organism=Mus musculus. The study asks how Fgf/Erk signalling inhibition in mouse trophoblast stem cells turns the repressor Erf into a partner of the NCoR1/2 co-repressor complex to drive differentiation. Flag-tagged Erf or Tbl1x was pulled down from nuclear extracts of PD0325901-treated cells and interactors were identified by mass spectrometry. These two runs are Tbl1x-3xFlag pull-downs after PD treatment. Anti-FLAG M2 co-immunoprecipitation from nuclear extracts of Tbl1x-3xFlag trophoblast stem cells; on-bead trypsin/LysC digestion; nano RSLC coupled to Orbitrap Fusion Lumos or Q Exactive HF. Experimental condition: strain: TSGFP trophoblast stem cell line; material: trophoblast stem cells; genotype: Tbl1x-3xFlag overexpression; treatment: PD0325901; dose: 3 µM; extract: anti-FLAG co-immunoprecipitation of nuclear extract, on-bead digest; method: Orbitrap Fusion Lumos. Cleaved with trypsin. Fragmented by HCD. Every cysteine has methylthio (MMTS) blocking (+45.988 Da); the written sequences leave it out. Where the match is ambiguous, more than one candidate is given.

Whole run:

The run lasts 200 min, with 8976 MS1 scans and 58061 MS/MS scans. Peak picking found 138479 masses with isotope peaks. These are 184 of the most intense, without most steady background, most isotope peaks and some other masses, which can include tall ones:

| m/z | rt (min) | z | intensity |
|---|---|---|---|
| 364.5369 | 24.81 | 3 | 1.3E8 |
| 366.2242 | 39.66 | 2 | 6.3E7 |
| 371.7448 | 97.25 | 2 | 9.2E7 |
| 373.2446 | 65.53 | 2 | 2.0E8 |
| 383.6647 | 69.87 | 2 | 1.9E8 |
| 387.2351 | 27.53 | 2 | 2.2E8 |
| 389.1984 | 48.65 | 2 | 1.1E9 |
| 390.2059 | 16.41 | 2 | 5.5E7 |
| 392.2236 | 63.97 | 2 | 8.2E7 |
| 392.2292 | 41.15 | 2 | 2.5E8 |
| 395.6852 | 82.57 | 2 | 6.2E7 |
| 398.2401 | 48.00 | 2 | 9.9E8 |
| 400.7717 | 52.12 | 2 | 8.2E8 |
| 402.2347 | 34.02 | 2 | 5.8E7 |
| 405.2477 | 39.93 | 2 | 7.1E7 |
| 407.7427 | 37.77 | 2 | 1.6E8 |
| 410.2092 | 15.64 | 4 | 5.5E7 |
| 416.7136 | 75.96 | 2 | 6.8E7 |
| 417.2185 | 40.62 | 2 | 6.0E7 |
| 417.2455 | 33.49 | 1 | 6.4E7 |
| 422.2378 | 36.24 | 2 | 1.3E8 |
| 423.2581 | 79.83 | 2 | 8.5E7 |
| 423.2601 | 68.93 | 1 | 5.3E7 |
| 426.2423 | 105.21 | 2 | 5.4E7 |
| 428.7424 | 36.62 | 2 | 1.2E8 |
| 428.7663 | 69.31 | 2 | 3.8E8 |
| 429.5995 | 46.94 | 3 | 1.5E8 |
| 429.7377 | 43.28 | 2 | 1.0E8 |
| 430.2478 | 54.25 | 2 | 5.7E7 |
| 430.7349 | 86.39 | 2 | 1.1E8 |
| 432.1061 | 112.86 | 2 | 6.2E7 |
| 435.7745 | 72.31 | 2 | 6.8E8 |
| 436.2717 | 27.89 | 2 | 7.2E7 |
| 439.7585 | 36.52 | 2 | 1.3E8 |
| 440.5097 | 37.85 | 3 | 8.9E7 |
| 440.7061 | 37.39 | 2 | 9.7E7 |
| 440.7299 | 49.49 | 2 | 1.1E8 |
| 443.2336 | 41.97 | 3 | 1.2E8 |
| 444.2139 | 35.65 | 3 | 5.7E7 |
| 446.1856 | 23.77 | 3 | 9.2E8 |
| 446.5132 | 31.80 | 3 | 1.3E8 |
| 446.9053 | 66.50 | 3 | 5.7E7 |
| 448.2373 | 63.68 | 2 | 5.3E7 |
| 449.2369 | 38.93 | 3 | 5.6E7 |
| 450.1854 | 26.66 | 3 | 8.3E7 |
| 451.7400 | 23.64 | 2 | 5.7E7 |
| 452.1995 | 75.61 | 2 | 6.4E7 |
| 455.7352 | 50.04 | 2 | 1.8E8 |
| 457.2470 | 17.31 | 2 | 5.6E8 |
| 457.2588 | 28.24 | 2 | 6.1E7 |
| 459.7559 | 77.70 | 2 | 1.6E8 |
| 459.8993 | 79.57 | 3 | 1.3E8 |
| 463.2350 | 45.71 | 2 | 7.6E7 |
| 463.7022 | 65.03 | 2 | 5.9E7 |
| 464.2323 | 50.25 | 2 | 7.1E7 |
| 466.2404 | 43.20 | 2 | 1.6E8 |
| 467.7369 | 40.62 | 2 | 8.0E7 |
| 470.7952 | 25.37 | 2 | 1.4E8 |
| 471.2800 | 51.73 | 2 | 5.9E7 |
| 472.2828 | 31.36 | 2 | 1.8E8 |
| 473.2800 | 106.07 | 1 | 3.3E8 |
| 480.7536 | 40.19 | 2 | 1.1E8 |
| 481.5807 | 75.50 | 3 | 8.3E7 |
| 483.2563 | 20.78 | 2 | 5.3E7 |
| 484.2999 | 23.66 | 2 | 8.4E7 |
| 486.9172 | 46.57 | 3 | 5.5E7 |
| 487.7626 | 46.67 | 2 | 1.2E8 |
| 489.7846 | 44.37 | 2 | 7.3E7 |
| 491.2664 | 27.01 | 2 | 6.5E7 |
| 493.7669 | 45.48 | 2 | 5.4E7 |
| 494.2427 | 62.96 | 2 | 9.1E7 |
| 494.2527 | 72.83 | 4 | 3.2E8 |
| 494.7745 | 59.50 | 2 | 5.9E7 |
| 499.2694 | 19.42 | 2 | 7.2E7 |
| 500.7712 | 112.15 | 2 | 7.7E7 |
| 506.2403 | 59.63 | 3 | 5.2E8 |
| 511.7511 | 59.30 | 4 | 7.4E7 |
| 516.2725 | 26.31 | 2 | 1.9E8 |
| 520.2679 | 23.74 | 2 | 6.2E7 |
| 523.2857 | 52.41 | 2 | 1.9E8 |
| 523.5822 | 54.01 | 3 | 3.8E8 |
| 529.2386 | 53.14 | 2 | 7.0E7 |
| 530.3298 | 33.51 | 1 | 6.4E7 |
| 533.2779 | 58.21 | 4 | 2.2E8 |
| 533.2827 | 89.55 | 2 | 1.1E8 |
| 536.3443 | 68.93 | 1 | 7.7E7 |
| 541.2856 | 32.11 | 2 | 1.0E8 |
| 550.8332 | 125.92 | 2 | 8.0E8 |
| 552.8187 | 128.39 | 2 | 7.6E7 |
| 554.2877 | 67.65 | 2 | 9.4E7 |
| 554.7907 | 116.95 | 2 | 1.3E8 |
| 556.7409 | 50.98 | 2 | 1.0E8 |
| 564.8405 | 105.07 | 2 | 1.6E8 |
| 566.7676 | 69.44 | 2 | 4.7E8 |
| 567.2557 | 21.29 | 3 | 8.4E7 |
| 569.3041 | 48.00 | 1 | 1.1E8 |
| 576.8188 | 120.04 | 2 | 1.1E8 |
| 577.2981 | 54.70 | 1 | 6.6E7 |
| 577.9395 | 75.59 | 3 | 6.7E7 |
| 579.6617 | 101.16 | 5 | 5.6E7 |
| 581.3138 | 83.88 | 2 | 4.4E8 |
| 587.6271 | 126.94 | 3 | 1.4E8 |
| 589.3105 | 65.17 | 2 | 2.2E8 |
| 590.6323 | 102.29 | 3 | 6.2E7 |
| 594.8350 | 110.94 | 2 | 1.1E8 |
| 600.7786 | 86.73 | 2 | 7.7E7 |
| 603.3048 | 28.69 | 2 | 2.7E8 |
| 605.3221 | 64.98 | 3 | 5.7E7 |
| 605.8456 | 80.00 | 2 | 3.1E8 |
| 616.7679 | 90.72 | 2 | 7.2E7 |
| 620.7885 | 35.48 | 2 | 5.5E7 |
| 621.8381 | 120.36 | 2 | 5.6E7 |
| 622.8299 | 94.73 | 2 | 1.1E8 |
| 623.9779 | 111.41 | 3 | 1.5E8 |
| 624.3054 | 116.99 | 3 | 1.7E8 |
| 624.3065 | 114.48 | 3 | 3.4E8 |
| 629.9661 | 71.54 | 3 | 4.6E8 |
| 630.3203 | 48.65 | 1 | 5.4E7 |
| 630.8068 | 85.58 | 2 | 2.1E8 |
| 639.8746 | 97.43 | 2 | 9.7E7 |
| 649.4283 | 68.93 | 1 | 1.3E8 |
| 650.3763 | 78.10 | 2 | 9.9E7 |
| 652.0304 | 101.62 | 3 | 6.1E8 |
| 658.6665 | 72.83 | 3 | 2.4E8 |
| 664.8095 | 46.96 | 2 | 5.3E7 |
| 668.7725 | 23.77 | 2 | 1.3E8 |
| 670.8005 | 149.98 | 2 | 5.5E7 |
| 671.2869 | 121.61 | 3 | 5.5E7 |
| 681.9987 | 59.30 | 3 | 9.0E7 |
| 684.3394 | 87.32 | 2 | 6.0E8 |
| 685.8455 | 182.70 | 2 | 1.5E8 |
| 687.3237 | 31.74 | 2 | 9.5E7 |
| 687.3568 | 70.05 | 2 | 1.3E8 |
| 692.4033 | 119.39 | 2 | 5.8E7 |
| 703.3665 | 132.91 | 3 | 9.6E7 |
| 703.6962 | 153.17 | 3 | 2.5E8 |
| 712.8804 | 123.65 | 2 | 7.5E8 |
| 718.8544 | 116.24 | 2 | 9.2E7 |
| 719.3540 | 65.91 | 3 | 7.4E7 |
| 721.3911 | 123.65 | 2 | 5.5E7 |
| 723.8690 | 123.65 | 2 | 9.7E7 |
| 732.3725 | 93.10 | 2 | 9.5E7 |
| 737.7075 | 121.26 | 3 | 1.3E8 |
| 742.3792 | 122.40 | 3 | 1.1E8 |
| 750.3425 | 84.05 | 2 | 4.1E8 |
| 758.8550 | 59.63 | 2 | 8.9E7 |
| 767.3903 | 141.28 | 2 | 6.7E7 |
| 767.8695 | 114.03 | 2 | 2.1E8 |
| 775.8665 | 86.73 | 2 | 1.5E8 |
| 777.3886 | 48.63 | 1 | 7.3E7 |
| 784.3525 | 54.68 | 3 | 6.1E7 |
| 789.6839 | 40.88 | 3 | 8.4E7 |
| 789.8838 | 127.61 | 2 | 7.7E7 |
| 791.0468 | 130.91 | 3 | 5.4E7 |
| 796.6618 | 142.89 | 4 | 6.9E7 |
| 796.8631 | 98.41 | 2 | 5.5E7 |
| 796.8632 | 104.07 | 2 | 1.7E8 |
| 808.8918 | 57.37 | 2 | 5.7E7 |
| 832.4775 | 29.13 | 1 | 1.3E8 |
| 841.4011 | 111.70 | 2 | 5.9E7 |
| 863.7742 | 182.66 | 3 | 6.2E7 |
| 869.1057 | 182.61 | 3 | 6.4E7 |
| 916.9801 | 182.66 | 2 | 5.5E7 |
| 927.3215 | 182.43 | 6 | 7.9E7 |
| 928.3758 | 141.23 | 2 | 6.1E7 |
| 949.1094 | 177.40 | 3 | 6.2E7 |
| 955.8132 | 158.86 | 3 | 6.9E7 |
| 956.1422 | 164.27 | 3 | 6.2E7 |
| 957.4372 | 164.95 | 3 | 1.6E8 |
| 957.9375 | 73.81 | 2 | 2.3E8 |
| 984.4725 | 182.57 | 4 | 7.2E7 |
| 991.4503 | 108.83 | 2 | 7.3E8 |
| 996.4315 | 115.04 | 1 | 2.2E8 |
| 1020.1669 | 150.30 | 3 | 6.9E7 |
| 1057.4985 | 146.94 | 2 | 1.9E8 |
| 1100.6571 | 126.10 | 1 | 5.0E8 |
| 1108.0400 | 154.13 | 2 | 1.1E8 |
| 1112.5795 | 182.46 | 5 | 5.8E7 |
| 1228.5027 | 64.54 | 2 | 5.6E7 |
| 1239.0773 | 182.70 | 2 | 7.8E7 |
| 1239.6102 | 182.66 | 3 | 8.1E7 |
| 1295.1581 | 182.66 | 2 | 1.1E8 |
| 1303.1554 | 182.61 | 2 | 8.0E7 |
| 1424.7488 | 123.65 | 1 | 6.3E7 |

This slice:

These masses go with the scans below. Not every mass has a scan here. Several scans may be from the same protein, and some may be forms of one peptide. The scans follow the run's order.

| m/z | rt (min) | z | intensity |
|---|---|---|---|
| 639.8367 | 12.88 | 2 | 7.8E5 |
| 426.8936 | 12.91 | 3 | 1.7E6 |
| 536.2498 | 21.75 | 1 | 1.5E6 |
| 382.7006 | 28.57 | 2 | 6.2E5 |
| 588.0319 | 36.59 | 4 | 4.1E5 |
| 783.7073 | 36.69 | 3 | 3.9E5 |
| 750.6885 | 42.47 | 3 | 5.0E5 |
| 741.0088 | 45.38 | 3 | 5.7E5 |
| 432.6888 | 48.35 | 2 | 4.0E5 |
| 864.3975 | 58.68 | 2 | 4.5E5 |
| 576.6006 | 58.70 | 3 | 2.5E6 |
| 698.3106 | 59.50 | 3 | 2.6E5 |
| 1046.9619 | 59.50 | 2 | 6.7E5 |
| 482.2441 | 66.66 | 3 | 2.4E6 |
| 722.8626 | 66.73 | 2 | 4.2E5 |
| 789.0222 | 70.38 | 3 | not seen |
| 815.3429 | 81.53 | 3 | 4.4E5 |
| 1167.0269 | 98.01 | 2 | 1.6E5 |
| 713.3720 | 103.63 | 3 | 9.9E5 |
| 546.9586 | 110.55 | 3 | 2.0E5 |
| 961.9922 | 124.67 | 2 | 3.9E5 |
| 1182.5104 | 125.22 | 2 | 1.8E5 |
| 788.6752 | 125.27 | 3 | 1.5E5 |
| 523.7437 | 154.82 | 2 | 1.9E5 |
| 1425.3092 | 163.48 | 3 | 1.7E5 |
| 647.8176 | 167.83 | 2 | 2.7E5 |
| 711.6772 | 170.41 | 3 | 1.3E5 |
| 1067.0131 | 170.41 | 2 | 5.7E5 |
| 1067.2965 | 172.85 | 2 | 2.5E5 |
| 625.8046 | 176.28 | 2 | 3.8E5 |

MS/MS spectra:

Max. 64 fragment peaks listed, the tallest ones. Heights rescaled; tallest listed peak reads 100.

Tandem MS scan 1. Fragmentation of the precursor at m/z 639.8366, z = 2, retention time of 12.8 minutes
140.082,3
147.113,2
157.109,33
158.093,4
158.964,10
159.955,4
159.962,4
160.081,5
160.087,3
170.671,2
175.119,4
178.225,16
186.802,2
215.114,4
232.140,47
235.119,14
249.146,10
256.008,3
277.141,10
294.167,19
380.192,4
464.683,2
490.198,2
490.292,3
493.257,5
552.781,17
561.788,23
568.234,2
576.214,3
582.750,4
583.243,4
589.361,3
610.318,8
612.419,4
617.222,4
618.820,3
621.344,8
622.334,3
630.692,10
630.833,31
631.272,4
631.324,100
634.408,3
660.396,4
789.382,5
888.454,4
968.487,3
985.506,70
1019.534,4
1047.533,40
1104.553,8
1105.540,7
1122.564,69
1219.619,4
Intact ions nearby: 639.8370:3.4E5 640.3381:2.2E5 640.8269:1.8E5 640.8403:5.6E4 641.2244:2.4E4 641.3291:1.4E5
Marked peaks: 157.109 is y1-H2O+, 158.093 is y1-NH3+, 175.119 is y1+, 215.114 is y2-NH3+, 232.140 is y2+, 235.119 is int HP, 277.141 is b2-NH3+, 294.167 is b2+, 490.292 is b4+, 493.257 is y11++, 552.781 is b12++, 561.788 is y12++, 589.361 is b5+, 630.833 is precursor-H2O++, 631.324 is precursor-NH3++, 660.396 is b6+, 789.382 is y9+, 888.454 is y10+, 968.487 is y11-NH3+, 985.506 is y11+, 1019.534 is a11+, 1047.533 is b11+, 1104.553 is b12+, 1105.540 is y12-NH3+, 1122.564 is y12+
Top candidate: RHPVVAGGSGEGR, confident, 99%
Source protein: La-related protein 1 (Larp1, Q6ZQ58)

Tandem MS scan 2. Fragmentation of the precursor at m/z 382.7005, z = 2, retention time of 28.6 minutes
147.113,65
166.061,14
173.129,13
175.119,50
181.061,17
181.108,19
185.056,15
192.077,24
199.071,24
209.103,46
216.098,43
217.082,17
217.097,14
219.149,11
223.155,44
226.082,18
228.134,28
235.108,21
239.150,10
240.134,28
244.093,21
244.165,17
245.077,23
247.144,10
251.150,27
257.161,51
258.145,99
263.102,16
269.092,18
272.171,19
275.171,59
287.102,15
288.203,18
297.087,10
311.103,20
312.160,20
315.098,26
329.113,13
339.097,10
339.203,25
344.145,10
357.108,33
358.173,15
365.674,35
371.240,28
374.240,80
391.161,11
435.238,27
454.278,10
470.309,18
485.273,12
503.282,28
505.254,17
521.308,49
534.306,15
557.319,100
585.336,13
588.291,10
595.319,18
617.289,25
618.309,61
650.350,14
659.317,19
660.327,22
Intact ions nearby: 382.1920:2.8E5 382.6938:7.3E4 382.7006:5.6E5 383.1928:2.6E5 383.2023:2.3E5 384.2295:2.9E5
Marked peaks: 147.113 is y1+, 216.098 is a3+, 226.082 is b3-H2O+, 244.093 is b3+, 374.240 is y3+, 391.161 is b4+, 521.308 is y4+
Top candidate: GDAFLNK, tentative, 40%
Source protein: Phospholipid-transporting ATPase ABCA1 (Abca1, P41233), if the peptide is right

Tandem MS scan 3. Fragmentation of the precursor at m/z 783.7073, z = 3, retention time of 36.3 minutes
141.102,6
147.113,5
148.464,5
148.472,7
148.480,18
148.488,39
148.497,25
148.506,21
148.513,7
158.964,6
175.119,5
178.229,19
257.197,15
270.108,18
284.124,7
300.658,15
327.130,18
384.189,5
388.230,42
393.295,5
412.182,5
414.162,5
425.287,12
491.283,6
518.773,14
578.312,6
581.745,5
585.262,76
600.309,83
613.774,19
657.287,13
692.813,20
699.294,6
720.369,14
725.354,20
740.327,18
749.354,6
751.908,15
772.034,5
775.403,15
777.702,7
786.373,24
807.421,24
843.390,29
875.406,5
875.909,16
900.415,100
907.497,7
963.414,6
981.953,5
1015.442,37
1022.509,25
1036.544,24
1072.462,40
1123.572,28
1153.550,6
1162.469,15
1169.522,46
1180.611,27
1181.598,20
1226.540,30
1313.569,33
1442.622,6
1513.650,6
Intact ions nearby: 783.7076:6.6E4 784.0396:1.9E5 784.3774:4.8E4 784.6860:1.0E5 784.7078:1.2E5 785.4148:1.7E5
Marked peaks: 175.119 is y1+, 257.197 is b2+, 270.108 is int PGD, 284.124 is int APD, 300.658 is y6++, 327.130 is int GPGD, 388.230 is y4+, 412.182 is int PDAQ, 425.287 is b4+, 518.773 is b10++, 585.262 is y13++, 600.309 is y6+, 613.774 is y14++, 657.287 is y15++, 725.354 is b15++, 777.702 is precursor-H2O+++, 786.373 is y8+, 843.390 is y9+, 875.406 is b19++, 900.415 is y10+, 907.497 is b9+, 1015.442 is y11+, 1036.544 is b10+, 1072.462 is y12+, 1123.572 is b11+, 1169.522 is y13+, 1226.540 is y14+, 1313.569 is y15+, 1442.622 is y16+, 1513.650 is y17+
Top candidate: KKPAPDAQAESGPGDGGGEPDGGVR, confident, 99%
Source protein: La-related protein 1 (Larp1, Q6ZQ58)

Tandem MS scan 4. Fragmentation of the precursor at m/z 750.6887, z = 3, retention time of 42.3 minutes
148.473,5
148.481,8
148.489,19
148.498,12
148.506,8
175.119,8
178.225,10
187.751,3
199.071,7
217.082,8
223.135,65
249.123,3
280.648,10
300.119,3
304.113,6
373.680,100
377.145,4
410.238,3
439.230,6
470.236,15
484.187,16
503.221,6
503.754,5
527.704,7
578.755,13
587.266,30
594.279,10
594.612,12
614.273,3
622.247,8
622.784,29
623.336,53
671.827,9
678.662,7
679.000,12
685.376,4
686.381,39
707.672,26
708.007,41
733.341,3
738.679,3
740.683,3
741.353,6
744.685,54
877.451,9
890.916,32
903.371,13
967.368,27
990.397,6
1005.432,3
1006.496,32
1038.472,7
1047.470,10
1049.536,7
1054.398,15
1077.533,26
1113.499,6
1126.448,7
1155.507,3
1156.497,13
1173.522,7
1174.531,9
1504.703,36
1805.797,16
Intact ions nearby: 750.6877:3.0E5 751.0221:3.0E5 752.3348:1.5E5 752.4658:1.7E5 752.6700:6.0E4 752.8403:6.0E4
Marked peaks: 175.119 is y1+, 199.071 is b2-H2O+, 217.082 is b2+, 223.135 is y4++, 280.648 is y5++, 373.680 is y7++, 439.230 is b9++, 470.236 is b4+, 503.221 is y10++, 503.754 is b10++, 578.755 is y12-NH3++, 587.266 is y12++, 614.273 is y13-NH3++, 622.784 is y13++, 678.662 is y21+++, 679.000 is y21+++ M+1, 707.672 is y22+++, 708.007 is y22+++ M+1, 744.685 is precursor-H2O+++, 877.451 is b9+, 890.916 is y19++, 1005.432 is y10+, 1006.496 is b10+, 1038.472 is b22++, 1049.536 is a11+, 1077.533 is b11+, 1155.507 is y12-H2O+, 1156.497 is y12-NH3+, 1173.522 is y12+, 1174.531 is y12+ M+1, 1504.703 is b16+, 1805.797 is b19+
Top candidate: ESPRPPAAAEAPAGSDGEDGGRR, fairly confident, 90%
Source protein: La-related protein 1 (Larp1, Q6ZQ58)

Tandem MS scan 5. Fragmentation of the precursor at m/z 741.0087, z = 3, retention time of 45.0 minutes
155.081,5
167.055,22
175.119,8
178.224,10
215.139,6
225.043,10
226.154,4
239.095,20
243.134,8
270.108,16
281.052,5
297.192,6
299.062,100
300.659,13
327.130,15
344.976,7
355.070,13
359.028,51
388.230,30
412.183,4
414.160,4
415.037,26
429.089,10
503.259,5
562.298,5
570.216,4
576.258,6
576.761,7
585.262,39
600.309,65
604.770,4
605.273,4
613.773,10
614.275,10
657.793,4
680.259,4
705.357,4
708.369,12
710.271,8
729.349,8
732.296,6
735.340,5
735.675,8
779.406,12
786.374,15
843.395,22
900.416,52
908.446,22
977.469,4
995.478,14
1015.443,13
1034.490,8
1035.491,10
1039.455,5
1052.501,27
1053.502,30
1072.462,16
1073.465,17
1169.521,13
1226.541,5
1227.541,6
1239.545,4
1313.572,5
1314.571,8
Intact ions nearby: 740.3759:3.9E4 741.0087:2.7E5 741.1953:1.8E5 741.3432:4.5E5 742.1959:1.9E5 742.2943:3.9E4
Compared with scan 3, this peptide measures about 128.10 Da lighter. Shared peaks include scan 3's y10+, y11+, y12+, y13+, y13++, y14+, y14++ and y15+. Shifted by that mass: scan 3's b4+ to 297.192 (b3+ here), b9+ to 779.406 (b8+ here), b10+ to 908.446 (b9+ here), b11+ to 995.478 (b10+ here).
Marked peaks: 155.081 is int GP, 175.119 is y1+, 226.154 is b2+, 270.108 is int PGD, 297.192 is b3+, 300.659 is y6++, 327.130 is int GPGD, 388.230 is y4+, 412.183 is int PDAQ, 503.259 is y5+, 562.298 is b6-H2O+, 576.258 is y13-H2O++, 576.761 is y13-H2O++ M+1, 585.262 is y13++, 600.309 is y6+, 604.770 is y14-H2O++, 605.273 is y14-H2O++ M+1, 613.773 is y14++, 614.275 is y14++ M+1, 708.369 is b7+, 729.349 is y7+, 735.340 is precursor-NH3+++, 735.675 is precursor-NH3+++ M+1, 779.406 is b8+, 786.374 is y8+, 843.395 is y9+, 900.416 is y10+, 908.446 is b9+, 977.469 is b10-H2O+, 995.478 is b10+, 1015.443 is y11+, 1034.490 is b11-H2O+, 1035.491 is b11-H2O+ M+1, 1052.501 is b11+, 1053.502 is b11+ M+1, 1072.462 is y12+, 1073.465 is y12+ M+1, 1169.521 is y13+, 1226.541 is y14+, 1227.541 is y14+ M+1, 1313.572 is y15+
Top candidate: KPAPDAQAESGPGDGGGEPDGGVR, confident, 99%
Source protein: La-related protein 1 (Larp1, Q6ZQ58)

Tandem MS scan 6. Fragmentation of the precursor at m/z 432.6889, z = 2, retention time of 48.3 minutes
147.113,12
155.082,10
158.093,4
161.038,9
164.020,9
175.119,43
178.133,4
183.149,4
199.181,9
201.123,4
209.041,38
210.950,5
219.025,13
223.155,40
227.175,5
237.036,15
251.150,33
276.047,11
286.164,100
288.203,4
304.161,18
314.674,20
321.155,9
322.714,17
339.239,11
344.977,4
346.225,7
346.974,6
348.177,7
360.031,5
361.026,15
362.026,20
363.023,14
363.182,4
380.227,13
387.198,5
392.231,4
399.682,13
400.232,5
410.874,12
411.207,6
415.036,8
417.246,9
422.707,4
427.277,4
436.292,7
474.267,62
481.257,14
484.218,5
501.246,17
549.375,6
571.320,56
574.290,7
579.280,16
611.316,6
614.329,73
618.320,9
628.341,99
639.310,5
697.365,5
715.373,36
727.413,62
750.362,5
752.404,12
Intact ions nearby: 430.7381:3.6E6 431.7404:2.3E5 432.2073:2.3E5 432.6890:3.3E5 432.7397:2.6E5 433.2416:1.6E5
Marked peaks: 155.082 is int GP, 158.093 is y1-NH3+, 175.119 is y1+, 209.041 is a2+, 219.025 is b2-H2O+, 237.036 is b2+, 276.047 is b3-H2O+, 286.164 is y5++, 304.161 is y2+, 314.674 is y6++, 417.246 is y3+, 474.267 is y4+, 571.320 is y5+, 611.316 is y6-NH3+, 628.341 is y6+, 697.365 is y7-H2O+, 715.373 is y7+
Top candidate: CSGPGLER, confident, 99%
Source protein: Filamin-A (Flna, Q8BTM8)

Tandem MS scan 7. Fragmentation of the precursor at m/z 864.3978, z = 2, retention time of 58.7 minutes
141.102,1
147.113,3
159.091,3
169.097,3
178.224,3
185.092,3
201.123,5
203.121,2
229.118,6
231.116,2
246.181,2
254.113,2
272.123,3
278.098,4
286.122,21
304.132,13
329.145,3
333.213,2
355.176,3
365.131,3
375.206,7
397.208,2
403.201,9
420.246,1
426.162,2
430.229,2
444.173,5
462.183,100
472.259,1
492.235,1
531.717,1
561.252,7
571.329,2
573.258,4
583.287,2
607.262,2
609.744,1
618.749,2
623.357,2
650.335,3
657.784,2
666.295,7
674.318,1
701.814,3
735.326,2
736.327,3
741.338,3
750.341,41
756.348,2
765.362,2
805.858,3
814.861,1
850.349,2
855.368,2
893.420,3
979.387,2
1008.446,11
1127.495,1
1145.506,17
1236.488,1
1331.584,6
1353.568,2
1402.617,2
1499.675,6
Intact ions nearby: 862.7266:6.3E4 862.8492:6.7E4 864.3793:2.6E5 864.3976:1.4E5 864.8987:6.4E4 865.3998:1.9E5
Marked peaks: 147.113 is y1+, 159.091 is imm. W, 201.123 is a2+, 229.118 is b2+, 246.181 is y2+, 333.213 is y3+, 355.176 is int PAW, 397.208 is b4+, 420.246 is y4+, 492.235 is int PAWH, 573.258 is y10++, 583.287 is b5+, 607.262 is int PAWHD, 650.335 is y6+, 657.784 is y11-NH3++, 666.295 is y11++, 701.814 is y12++, 741.338 is y13-H2O++, 750.341 is y13++, 765.362 is y7+, 805.858 is y14-H2O++, 814.861 is y14++, 893.420 is y8+, 1008.446 is y9+, 1127.495 is y10-H2O+, 1145.506 is y10+, 1331.584 is y11+, 1402.617 is y12+, 1499.675 is y13+
Top candidate: VEPAWHDQDETSSVK, confident, 99%
Source protein: La-related protein 1 (Larp1, Q6ZQ58)

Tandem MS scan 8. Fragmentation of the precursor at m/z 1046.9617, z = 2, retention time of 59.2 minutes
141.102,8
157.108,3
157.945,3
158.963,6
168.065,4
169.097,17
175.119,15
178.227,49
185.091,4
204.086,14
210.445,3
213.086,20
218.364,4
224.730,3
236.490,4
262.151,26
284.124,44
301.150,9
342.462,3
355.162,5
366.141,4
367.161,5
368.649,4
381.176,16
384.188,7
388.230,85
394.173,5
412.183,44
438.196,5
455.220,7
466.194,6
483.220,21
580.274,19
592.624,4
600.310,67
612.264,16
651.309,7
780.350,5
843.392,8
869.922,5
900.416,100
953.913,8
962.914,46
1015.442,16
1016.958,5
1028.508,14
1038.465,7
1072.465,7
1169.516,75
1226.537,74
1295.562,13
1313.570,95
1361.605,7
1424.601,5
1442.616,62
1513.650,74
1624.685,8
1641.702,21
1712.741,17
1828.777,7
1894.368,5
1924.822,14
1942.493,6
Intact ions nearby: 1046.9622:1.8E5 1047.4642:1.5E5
Against scan 5, this peptide measures about 128.10 Da lighter. The peaks in common include scan 5's y6+, y9+, y10+, y11+, y12+, y13+, y14+ and y15+. Shifted by that mass: scan 5's b3+ to 169.097 (b2+ here), b7+ to 580.274 (b6+ here), b8+ to 651.309 (b7+ here), b9+ to 780.350 (b8+ here).
Marked peaks: 141.102 is a2+, 157.108 is y1-H2O+, 169.097 is b2+, 175.119 is y1+, 185.091 is int PD-CO, 213.086 is int PD, 284.124 is int APD, 355.162 is int APDA, 381.176 is b4+, 388.230 is y4+, 412.183 is int PDAQ, 483.220 is int PDAQA, 580.274 is b6+, 600.310 is y6+, 612.264 is int PDAQAE, 651.309 is b7+, 780.350 is b8+, 843.392 is y9+, 900.416 is y10+, 953.913 is y21-H2O++, 962.914 is y21++, 1015.442 is y11+, 1072.465 is y12+, 1169.516 is y13+, 1226.537 is y14+, 1295.562 is y15-H2O+, 1313.570 is y15+, 1424.601 is y16-H2O+, 1442.616 is y16+, 1513.650 is y17+, 1624.685 is y18-NH3+, 1641.702 is y18+, 1712.741 is y19+, 1924.822 is y21+
Top candidate: PAPDAQAESGPGDGGGEPDGGVR, confident, 99%
Source protein: La-related protein 1 (Larp1, Q6ZQ58)

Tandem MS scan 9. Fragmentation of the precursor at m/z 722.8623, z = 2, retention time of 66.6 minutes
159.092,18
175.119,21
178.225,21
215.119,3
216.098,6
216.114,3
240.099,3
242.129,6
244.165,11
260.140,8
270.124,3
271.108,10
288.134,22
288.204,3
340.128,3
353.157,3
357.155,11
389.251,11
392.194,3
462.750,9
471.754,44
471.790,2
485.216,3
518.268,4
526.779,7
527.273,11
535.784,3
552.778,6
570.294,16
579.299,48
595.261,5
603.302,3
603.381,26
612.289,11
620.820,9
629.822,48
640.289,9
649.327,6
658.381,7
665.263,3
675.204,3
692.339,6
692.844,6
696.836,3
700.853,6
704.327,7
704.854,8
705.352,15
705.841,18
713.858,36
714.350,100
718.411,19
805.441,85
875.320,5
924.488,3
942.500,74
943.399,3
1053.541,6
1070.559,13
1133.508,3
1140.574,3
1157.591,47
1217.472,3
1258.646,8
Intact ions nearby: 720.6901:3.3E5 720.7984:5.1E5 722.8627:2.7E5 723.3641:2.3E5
Marked peaks: 159.092 is imm. W, 175.119 is y1+, 216.098 is int SQ, 260.140 is a2+, 270.124 is b2-H2O+, 288.134 is b2+, 288.204 is y2+, 340.128 is int HSD, 353.157 is int SQH, 357.155 is b3-H2O+, 389.251 is y3+, 462.750 is y8-H2O++, 471.754 is y8++, 485.216 is b4-H2O+, 526.779 is y9-H2O++, 527.273 is y9-NH3++, 535.784 is y9++, 570.294 is y10-H2O++, 579.299 is y10++, 603.381 is y5+, 612.289 is a5+, 620.820 is y11-H2O++, 629.822 is y11++, 640.289 is b5+, 713.858 is precursor-H2O++, 714.350 is precursor-NH3++, 718.411 is y6+, 805.441 is y7+, 924.488 is y8-H2O+, 942.500 is y8+, 943.399 is b8+, 1053.541 is y9-NH3+, 1070.559 is y9+, 1140.574 is y10-NH3+, 1157.591 is y10+, 1258.646 is y11+
Top candidate: WTSQHSDTLTLR, confident, 99%
Source protein: La-related protein 1 (Larp1, Q6ZQ58)

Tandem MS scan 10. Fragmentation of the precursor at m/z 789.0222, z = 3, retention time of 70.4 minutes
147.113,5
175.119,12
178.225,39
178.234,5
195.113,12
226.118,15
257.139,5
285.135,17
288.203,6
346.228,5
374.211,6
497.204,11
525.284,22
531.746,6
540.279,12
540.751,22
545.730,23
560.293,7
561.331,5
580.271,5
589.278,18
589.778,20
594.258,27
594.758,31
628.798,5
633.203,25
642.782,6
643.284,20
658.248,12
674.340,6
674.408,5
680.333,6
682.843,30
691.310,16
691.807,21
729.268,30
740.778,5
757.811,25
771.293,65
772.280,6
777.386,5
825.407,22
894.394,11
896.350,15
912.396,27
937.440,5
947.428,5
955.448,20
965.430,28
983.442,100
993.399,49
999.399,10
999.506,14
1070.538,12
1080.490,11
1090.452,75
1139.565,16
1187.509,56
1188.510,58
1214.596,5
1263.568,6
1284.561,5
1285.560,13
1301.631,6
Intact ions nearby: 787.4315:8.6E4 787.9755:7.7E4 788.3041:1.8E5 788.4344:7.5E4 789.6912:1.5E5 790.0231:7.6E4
Marked peaks: 147.113 is y1+, 195.113 is int PP, 497.204 is y9++, 531.746 is b10-H2O++, 540.751 is b10++, 545.730 is y10++, 580.271 is b11-H2O++, 589.278 is b11++, 589.778 is b11++ M+1, 594.258 is y11++, 594.758 is y11++ M+1, 628.798 is b12-H2O++, 642.782 is y12++, 643.284 is y12++ M+1, 680.333 is int PPREEA, 691.310 is y13++, 691.807 is y13++ M+1, 894.394 is b8-H2O+, 896.350 is y8+, 912.396 is b8+, 947.428 is b18-NH3++, 955.448 is a9+, 965.430 is b9-H2O+, 983.442 is b9+, 993.399 is y9+, 1080.490 is b10+, 1090.452 is y10+, 1187.509 is y11+, 1188.510 is y11+ M+1, 1284.561 is y12+, 1285.560 is y12+ M+1
Top candidate: ESSPPREEAPPPPPPTEDSCAK with an M+1 precursor, fairly confident, 90%
Source protein: DNA-binding protein SATB2 (Satb2, Q8VI24)

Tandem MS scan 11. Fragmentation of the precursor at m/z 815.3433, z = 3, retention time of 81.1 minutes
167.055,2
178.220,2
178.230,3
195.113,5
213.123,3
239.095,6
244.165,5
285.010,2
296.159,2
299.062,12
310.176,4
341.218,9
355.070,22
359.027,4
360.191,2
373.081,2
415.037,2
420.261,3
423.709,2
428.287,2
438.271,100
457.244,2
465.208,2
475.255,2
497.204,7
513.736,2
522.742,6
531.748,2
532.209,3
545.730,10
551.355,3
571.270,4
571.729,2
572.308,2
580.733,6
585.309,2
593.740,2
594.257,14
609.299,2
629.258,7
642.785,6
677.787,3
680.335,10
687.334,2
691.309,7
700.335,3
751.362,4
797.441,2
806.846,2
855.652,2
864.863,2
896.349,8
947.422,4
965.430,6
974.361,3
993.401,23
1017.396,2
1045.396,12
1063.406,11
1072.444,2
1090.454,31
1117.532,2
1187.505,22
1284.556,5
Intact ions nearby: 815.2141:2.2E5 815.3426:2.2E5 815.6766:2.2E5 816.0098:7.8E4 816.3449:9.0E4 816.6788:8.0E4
Marked peaks: 195.113 is int PP, 296.159 is int PPT, 497.204 is y9++, 531.748 is b10-H3PO4++, 532.209 is b9++, 545.730 is y10++, 571.729 is b10-H2O++, 580.733 is b10++, 594.257 is y11++, 609.299 is int PPREE, 629.258 is b11++, 642.785 is y12++, 677.787 is b12++, 680.335 is int PPREEA, 691.309 is y13++, 896.349 is y8+, 965.430 is b9-H3PO4+, 974.361 is b8-H2O+, 993.401 is y9+, 1045.396 is b9-H2O+, 1063.406 is b9+, 1072.444 is y10-H2O+, 1090.454 is y10+, 1187.505 is y11+, 1284.556 is y12+
Top candidate: ESS(ph)PPREEAPPPPPPTEDSCAK, leaning, 70%; or ES(ph)SPPREEAPPPPPPTEDSCAK, doubtful, 20%
Positional isomers that this scan does not fully resolve.
Source protein: DNA-binding protein SATB2 (Satb2, Q8VI24)

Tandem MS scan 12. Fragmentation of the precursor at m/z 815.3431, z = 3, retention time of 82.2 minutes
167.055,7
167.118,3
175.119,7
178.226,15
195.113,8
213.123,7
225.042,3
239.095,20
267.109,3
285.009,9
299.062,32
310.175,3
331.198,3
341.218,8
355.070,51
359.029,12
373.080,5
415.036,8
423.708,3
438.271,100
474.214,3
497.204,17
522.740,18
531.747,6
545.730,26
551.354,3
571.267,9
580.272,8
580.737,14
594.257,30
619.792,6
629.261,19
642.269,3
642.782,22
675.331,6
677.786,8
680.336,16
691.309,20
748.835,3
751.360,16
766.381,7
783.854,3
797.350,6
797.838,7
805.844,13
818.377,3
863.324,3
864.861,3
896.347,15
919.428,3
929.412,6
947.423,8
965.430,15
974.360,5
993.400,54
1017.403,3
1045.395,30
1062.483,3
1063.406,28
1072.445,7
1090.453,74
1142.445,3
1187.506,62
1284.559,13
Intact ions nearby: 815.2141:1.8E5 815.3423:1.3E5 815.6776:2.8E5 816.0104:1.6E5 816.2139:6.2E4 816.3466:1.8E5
Marked peaks: 167.118 is int PP-CO, 195.113 is int PP, 497.204 is y9++, 531.747 is b10-H3PO4++, 545.730 is y10++, 580.272 is b11-H3PO4++, 580.737 is b10++, 594.257 is y11++, 629.261 is b11++, 642.782 is y12++, 677.786 is b12++, 680.336 is int PPREEA, 691.309 is y13++, 863.324 is b7+, 896.347 is y8+, 929.412 is b17-H2O++, 965.430 is b9-H3PO4+, 974.360 is b8-H2O+, 993.400 is y9+, 1045.395 is b9-H2O+, 1062.483 is b10-H3PO4+, 1063.406 is b9+, 1072.445 is y10-H2O+, 1090.453 is y10+, 1142.445 is b10-H2O+, 1187.506 is y11+, 1284.559 is y12+
Top candidate: ESS(ph)PPREEAPPPPPPTEDSCAK, leaning, 65%; or ES(ph)SPPREEAPPPPPPTEDSCAK, doubtful, 20%
Positional isomers that this scan does not fully resolve.
Source protein: DNA-binding protein SATB2 (Satb2, Q8VI24)

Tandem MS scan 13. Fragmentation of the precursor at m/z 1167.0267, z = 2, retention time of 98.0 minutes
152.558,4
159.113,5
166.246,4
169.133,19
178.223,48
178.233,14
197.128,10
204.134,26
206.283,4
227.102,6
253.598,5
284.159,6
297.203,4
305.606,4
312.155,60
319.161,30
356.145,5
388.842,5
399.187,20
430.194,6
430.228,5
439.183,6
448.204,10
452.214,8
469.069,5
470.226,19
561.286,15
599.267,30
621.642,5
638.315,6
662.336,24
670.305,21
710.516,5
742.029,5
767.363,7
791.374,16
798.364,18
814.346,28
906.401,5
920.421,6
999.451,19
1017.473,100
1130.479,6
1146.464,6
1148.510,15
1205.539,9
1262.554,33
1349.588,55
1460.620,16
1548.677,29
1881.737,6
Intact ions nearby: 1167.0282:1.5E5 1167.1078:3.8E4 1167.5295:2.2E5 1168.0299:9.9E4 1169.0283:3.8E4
Marked peaks: no assignments
Top candidate: unknown

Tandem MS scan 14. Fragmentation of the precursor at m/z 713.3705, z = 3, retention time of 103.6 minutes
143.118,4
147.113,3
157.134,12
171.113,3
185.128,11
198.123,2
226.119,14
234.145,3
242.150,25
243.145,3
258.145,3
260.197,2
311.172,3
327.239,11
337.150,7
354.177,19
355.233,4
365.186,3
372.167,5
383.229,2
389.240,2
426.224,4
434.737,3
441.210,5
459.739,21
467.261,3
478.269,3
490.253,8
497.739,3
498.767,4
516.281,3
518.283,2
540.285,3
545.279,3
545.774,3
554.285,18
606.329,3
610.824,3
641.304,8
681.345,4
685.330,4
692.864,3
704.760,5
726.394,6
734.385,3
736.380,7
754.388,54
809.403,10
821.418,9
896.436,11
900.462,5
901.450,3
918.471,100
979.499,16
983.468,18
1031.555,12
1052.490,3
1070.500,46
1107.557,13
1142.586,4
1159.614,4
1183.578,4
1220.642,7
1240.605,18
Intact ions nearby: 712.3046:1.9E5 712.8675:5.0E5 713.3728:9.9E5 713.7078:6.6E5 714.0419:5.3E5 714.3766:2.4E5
Marked peaks: 147.113 is y1+, 198.123 is int PQ-CO, 226.119 is int PQ, 234.145 is y2+, 354.177 is int PQQ, 365.186 is y3+, 372.167 is b3+, 383.229 is int PTAL, 426.224 is b8++, 441.210 is int PSQQ, 459.739 is y8++, 467.261 is int LPQQ, 478.269 is y4+, 490.253 is b9++, 516.281 is y9++, 545.279 is b10-H2O++, 545.774 is b10-NH3++, 554.285 is b10++, 606.329 is y5+, 610.824 is b11++, 641.304 is b6+, 685.330 is int PSQQLM, 692.864 is y12++, 726.394 is a7+, 734.385 is y6+, 736.380 is b7-H2O+, 754.388 is b7+, 821.418 is y7+, 900.462 is y8-H2O+, 901.450 is y8-NH3+, 918.471 is y8+, 979.499 is b9+, 1031.555 is y9+, 1107.557 is b10+, 1142.586 is y10-NH3+, 1159.614 is y10+, 1220.642 is b11+
Top candidate: FSHPTALPQQLPSQQLMSK, confident, 99%
Source protein: La-related protein 1 (Larp1, Q6ZQ58)
Looks chimeric with: ALGLSSSGAYEELK, 2+, precursor 712.87. Ions: 185.128 is b2+, 242.150 is b3+, 260.197 is y2+, 355.233 is b4+, 389.240 is y3+, 518.283 is y4+, 681.345 is y5+, 809.403 is y7+, 896.436 is y8+, 983.468 is y9+, 1070.500 is y10+, 1183.578 is y11+, 1240.605 is y12+

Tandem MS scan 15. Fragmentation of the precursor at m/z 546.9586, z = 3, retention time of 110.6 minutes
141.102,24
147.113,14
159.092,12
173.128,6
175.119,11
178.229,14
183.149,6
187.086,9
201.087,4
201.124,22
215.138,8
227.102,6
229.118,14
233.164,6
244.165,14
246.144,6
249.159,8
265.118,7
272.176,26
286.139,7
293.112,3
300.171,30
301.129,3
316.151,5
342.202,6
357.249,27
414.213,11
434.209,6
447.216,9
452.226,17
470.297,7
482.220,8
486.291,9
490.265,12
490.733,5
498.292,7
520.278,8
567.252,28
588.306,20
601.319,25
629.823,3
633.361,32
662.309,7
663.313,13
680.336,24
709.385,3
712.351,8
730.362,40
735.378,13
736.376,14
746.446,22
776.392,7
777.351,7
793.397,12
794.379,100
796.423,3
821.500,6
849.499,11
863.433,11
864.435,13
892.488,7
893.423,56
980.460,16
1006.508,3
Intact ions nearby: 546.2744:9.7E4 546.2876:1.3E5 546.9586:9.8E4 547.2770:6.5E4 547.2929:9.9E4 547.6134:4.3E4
Marked peaks: 147.113 is y1+, 342.202 is int VEI, 357.249 is y3+, 447.216 is y7++, 470.297 is int KVEI, 486.291 is y4+, 520.278 is b4+, 601.319 is y5+, 633.361 is b5+, 712.351 is y6-H2O+, 730.362 is y6+, 746.446 is b6+, 892.488 is b7-NH3+, 893.423 is y7+, 1006.508 is y8+
Top candidate: YKVEILYEDEPLK, confident, 99%
Source protein: Polycomb group RING finger protein 2 (Pcgf2, P23798)

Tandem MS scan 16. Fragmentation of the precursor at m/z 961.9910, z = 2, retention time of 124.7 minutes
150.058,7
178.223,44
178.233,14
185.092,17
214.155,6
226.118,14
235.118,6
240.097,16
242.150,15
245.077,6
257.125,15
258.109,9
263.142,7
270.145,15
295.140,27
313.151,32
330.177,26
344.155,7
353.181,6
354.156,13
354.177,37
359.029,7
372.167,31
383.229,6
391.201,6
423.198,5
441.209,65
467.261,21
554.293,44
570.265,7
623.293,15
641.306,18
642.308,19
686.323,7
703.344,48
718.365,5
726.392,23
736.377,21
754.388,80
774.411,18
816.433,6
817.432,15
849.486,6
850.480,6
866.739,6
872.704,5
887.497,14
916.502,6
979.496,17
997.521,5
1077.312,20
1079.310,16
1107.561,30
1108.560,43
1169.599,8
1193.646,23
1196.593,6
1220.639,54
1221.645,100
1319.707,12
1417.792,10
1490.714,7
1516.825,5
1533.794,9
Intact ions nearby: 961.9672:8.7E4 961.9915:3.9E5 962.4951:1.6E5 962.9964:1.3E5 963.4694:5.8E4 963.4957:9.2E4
Relative to scan 14, the neutral mass is about 215.12 Da lighter. The peaks in common include scan 14's b3+, b6+, b7+, b9+, b10+ and b11+. Shifted by that mass: scan 14's y3+ to 150.058 (y1+ here), y4+ to 263.142 (y2+ here), y5+ to 391.201 (y3+ here), y8+ to 703.344 (y6+ here), y9+ to 816.433 (y7+ here).
Marked peaks: 150.058 is y1+, 263.142 is y2+, 270.145 is int PTA, 295.140 is int PSQ-H2O, 313.151 is int PSQ, 344.155 is int SQQ, 354.156 is b3-H2O+, 354.177 is int PQQ, 372.167 is b3+, 383.229 is int PTAL, 391.201 is y3+, 423.198 is int SHPT, 441.209 is int PSQQ, 467.261 is int LPQQ, 554.293 is int PSQQL, 570.265 is b5+, 623.293 is b6-H2O+, 641.306 is b6+, 686.323 is y6-NH3+, 703.344 is y6+, 726.392 is a7+, 736.377 is b7-H2O+, 754.388 is b7+, 816.433 is y7+, 979.496 is b9+, 1107.561 is b10+, 1169.599 is y10+, 1220.639 is b11+, 1533.794 is y14-H2O+
Top candidate: FSHPTALPQQLPSQQLM, confident, 99%
Source protein: La-related protein 1 (Larp1, Q6ZQ58)

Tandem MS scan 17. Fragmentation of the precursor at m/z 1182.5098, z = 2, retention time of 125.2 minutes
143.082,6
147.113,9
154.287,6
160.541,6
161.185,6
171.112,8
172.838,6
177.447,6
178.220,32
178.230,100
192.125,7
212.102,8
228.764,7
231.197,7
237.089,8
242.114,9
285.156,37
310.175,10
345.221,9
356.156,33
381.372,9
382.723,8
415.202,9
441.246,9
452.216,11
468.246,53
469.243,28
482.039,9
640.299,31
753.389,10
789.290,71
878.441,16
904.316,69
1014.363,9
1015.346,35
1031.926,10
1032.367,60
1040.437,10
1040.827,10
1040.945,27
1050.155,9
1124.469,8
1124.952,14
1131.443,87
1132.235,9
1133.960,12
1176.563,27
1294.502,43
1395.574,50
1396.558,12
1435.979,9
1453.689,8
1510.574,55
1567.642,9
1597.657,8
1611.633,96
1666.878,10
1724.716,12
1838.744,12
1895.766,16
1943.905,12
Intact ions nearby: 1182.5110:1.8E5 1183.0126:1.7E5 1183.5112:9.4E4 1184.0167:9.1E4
Marked peaks: 147.113 is y1+, 171.112 is b2+, 212.102 is int NP, 242.114 is int PSG, 285.156 is b3+, 310.175 is y2+, 356.156 is int NPSG, 441.246 is a5+, 452.216 is b5-NH3+, 468.246 is y4+, 469.243 is b5+, 640.299 is b7+, 753.389 is b8+, 789.290 is y7+, 904.316 is y8+, 1014.363 is y9-H2O+, 1015.346 is y9-NH3+, 1031.926 is y19-NH3++, 1032.367 is y9+, 1040.437 is y19++, 1124.469 is y21-NH3++, 1131.443 is y10+, 1294.502 is y11+, 1395.574 is y12+, 1510.574 is y13+, 1611.633 is y14+, 1724.716 is b16+, 1838.744 is y16+, 1895.766 is y17+
Top candidate: VANPSGNLTDTYVQDCGDGTYK, confident, 99%
Source protein: Filamin-A (Flna, Q8BTM8)

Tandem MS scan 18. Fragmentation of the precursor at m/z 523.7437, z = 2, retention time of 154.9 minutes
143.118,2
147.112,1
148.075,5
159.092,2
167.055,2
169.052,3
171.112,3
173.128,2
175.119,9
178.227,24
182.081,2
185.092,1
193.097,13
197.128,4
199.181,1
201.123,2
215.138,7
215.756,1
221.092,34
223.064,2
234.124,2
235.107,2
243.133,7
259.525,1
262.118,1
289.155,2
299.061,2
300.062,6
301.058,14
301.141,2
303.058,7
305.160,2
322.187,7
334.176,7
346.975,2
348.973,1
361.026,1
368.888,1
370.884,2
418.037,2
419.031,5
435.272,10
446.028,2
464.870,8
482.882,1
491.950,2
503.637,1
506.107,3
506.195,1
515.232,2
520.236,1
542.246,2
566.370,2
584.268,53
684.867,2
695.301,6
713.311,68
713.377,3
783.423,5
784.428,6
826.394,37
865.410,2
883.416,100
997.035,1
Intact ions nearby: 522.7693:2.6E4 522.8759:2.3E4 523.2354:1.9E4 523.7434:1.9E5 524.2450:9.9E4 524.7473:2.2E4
Marked peaks: 143.118 is int GL-CO, 171.112 is int GL, 175.119 is y1+, 193.097 is a2+, 215.138 is int LE-CO, 221.092 is b2+, 243.133 is int LE, 305.160 is y2-NH3+, 322.187 is y2+, 334.176 is b3+, 435.272 is y3+, 515.232 is precursor-NH3++, 584.268 is y4+, 695.301 is y5-H2O+, 713.311 is y5+, 826.394 is y6+, 865.410 is y7-H2O+, 883.416 is y7+
Top candidate: YGLECLFR, confident, 99%
Source protein: La-related protein 1 (Larp1, Q6ZQ58)

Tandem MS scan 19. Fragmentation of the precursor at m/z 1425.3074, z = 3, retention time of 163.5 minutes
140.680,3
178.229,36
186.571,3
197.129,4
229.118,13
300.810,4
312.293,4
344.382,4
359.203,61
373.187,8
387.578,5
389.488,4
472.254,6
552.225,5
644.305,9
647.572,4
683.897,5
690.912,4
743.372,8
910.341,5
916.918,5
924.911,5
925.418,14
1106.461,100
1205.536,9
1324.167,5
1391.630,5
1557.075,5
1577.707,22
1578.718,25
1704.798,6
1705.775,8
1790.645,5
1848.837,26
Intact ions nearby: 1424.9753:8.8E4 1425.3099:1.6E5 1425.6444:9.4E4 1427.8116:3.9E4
Marked peaks: 197.129 is int PV, 229.118 is b2+, 359.203 is y3+, 373.187 is int PFQ, 472.254 is int PFQV, 644.305 is int PSSPFQ, 910.341 is y8+, 924.911 is y17++, 925.418 is y17++ M+1, 1106.461 is y10+, 1205.536 is y11+, 1391.630 is b12+, 1577.707 is y14+, 1578.718 is y14+ M+1, 1704.798 is b15+, 1848.837 is y17+
Top candidate: VEYTPYEEGVHSVDVTYDGSPVPSSPFQVPVTEGCDPSR with an M+2 precursor, tentative, 60%
Source protein: Filamin-A (Flna, Q8BTM8), if the peptide is right

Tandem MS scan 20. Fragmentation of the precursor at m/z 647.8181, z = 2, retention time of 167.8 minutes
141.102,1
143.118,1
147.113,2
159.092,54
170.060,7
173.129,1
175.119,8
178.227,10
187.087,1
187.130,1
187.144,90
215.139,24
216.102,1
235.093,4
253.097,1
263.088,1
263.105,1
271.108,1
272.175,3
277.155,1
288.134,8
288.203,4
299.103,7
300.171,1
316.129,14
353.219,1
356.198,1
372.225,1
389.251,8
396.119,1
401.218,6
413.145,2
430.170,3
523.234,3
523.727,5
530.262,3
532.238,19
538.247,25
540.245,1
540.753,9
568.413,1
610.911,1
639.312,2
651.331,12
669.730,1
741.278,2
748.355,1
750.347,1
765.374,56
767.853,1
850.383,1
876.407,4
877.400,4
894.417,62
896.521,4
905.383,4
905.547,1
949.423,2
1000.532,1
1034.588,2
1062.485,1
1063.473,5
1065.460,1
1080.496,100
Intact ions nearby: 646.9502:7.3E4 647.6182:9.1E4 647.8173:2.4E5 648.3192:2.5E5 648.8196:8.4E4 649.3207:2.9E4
Marked peaks: 159.092 is imm. W, 175.119 is y1+, 187.144 is a2+, 215.139 is b2+, 235.093 is int LC-CO, 263.088 is int LC, 272.175 is int LW-CO, 288.134 is int WE-CO, 288.203 is y2+, 300.171 is int LW, 316.129 is int WE, 372.225 is y3-NH3+, 389.251 is y3+, 401.218 is b3+, 430.170 is int WEN, 530.262 is b4+, 532.238 is y8-NH3++, 538.247 is y4+, 540.753 is y8++, 651.331 is y5+, 765.374 is y6+, 876.407 is y7-H2O+, 894.417 is y7+, 1062.485 is y8-H2O+, 1063.473 is y8-NH3+, 1080.496 is y8+
Top candidate: TLWENLCTIR, confident, 99%
Source protein: DNA-binding protein SATB2 (Satb2, Q8VI24)

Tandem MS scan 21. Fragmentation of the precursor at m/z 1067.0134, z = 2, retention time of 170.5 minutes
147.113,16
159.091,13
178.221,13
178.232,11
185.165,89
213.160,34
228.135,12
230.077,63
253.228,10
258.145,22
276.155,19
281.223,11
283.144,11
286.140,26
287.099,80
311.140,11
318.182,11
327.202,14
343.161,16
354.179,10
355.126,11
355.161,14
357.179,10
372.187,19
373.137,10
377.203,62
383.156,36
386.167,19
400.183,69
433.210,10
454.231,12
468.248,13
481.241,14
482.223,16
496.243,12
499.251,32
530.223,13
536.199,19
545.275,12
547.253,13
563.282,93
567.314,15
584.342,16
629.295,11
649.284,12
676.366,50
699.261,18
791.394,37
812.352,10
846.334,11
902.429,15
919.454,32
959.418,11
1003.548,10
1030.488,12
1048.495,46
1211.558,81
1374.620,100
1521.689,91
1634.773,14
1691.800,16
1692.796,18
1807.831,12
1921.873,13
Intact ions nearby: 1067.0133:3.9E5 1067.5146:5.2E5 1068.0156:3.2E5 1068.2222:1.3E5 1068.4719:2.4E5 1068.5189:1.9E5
Marked peaks: 147.113 is y1+, 159.091 is imm. W, 185.165 is a2+, 213.160 is b2+, 228.135 is int IN, 230.077 is int ND, 258.145 is y2-H2O+, 276.155 is y2+, 283.144 is int FY-CO, 286.140 is int DGL, 287.099 is int NDG, 311.140 is int FY, 318.182 is int GLF, 327.202 is b3+, 343.161 is int IND, 355.126 is int EQD-H2O, 357.179 is int QDL, 373.137 is int EQD, 377.203 is y3+, 400.183 is int INDG, 433.210 is int DGLF, 481.241 is b5-H2O+, 482.223 is b5-NH3+, 499.251 is b5+, 536.199 is int YEQD, 545.275 is y4-H2O+, 563.282 is y4+, 676.366 is y5+, 791.394 is y6+, 902.429 is y7-NH3+, 919.454 is y7+, 1030.488 is y8-H2O+, 1048.495 is y8+, 1211.558 is y9+, 1374.620 is y10+, 1521.689 is y11+, 1634.773 is y12+, 1691.800 is y13+, 1692.796 is y13+ M+1
Top candidate: VINDGLFYYEQDLWTEK, confident, 99%
Source protein: La-related protein 1 (Larp1, Q6ZQ58)

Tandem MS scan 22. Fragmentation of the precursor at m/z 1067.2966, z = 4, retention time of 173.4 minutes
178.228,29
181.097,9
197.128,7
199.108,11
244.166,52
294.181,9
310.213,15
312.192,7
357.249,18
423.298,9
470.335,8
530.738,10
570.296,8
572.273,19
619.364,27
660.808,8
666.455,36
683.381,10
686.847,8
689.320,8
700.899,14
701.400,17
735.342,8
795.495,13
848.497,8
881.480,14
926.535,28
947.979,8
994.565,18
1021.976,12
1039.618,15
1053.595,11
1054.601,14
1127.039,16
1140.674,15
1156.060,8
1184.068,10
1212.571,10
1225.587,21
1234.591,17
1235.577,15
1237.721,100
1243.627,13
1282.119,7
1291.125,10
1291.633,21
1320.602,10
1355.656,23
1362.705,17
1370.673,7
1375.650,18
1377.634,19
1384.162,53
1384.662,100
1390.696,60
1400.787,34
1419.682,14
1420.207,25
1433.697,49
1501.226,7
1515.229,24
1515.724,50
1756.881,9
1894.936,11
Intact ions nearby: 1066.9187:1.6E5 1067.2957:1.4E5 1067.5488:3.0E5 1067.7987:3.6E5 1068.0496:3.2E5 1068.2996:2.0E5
Marked peaks: no assignments
Top candidate: no confident match

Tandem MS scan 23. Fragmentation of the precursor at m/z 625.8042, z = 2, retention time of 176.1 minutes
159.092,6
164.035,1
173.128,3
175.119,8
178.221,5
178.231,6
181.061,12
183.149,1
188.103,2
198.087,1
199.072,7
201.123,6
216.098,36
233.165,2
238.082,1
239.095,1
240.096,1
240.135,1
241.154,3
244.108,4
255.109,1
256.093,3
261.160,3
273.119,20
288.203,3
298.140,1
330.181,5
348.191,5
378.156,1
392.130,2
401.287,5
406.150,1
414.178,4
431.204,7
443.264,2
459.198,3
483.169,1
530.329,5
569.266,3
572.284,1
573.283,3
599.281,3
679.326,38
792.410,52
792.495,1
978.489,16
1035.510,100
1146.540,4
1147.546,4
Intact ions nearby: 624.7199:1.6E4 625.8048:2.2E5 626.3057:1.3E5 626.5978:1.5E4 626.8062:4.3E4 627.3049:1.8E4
Marked peaks: 159.092 is imm. W, 175.119 is y1+, 188.103 is a2+, 198.087 is b2-H2O+, 199.072 is b2-NH3+, 216.098 is b2+, 244.108 is int GW, 255.109 is b3-H2O+, 256.093 is b3-NH3+, 273.119 is b3+, 288.203 is y2+, 392.130 is int LCE, 401.287 is y3+, 431.204 is a4+, 459.198 is b4+, 530.329 is y4+, 572.284 is b5+, 573.283 is y9-H2O++, 679.326 is y5+, 792.410 is y6+, 978.489 is y7+, 1035.510 is y8+, 1146.540 is y9-NH3+, 1147.546 is y9-NH3+ M+1
Top candidate: SQGWLCELLR, confident, 99%
Source protein: DNA-binding protein SATB2 (Satb2, Q8VI24) (or a close relative)

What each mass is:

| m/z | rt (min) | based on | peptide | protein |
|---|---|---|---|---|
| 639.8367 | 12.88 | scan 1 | RHPVVAGGSGEGR | Larp1 |
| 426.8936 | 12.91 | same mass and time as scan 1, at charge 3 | RHPVVAGGSGEGR | Larp1 |
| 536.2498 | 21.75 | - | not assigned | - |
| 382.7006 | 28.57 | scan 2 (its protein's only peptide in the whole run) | GDAFLNK (only a guess) | Abca1, if the peptide is right (rests on one peptide) |
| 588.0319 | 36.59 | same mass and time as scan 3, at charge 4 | KKPAPDAQAESGPGDGGGEPDGGVR | Larp1 |
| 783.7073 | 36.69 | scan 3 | KKPAPDAQAESGPGDGGGEPDGGVR | Larp1 |
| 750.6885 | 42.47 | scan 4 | ESPRPPAAAEAPAGSDGEDGGRR | Larp1 |
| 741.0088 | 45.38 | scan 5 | KPAPDAQAESGPGDGGGEPDGGVR | Larp1 |
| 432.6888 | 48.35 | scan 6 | CSGPGLER | Flna |
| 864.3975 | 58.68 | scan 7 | VEPAWHDQDETSSVK | Larp1 |
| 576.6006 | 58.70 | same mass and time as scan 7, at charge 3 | VEPAWHDQDETSSVK | Larp1 |
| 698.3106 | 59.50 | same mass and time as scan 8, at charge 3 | PAPDAQAESGPGDGGGEPDGGVR | Larp1 |
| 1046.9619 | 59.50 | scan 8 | PAPDAQAESGPGDGGGEPDGGVR | Larp1 |
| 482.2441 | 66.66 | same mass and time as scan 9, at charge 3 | WTSQHSDTLTLR | Larp1 |
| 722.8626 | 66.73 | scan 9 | WTSQHSDTLTLR | Larp1 |
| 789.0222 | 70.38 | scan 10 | ESSPPREEAPPPPPPTEDSCAK with an M+1 precursor | Satb2 |
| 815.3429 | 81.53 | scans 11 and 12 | ESS(ph)PPREEAPPPPPPTEDSCAK (site uncertain) | Satb2 |
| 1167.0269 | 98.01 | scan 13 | not assigned | - |
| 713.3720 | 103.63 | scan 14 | FSHPTALPQQLPSQQLMSK | Larp1 |
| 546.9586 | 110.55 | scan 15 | YKVEILYEDEPLK | Pcgf2 |
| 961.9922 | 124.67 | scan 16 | FSHPTALPQQLPSQQLM | Larp1 |
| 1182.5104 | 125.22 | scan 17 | VANPSGNLTDTYVQDCGDGTYK | Flna |
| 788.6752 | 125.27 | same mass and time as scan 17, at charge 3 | VANPSGNLTDTYVQDCGDGTYK | Flna |
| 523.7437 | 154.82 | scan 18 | YGLECLFR | Larp1 |
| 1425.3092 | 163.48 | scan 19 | VEYTPYEEGVHSVDVTYDGSPVPSSPFQVPVTEGCDPSR with an M+2 precursor (uncertain) | Flna, if the peptide is right |
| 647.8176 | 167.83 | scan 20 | TLWENLCTIR | Satb2 |
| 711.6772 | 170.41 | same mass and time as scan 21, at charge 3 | VINDGLFYYEQDLWTEK | Larp1 |
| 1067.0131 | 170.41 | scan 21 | VINDGLFYYEQDLWTEK | Larp1 |
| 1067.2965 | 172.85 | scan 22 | not assigned | - |
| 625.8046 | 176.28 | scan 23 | SQGWLCELLR | Satb2 (or a close relative) |

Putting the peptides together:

- Scans 1, 3, 4, 5, 7, 8, 9, 14, 16, 18 and 21: 11 peptides of La-related protein 1 (Larp1, Q6ZQ58). These scans cover residues 26-50, 67-89, 287-301, 556-574, 655-671, 926-933, 1015-1027 and 1060-1071 of its 1072 residues.
- Scans 6 and 17: 2 peptides of Filamin-A (Flna, Q8BTM8). These scans cover residues 1165-1172 and 1297-1318 of its 2647 residues. Scan 19 may belong here too.
- Scans 10, 11, 12, 20 and 23: 3 peptides of DNA-binding protein SATB2 (Satb2, Q8VI24). These scans cover residues 513-522, 533-542 and 592-613 of its 733 residues. 1 of the peptides could also come from a close relative.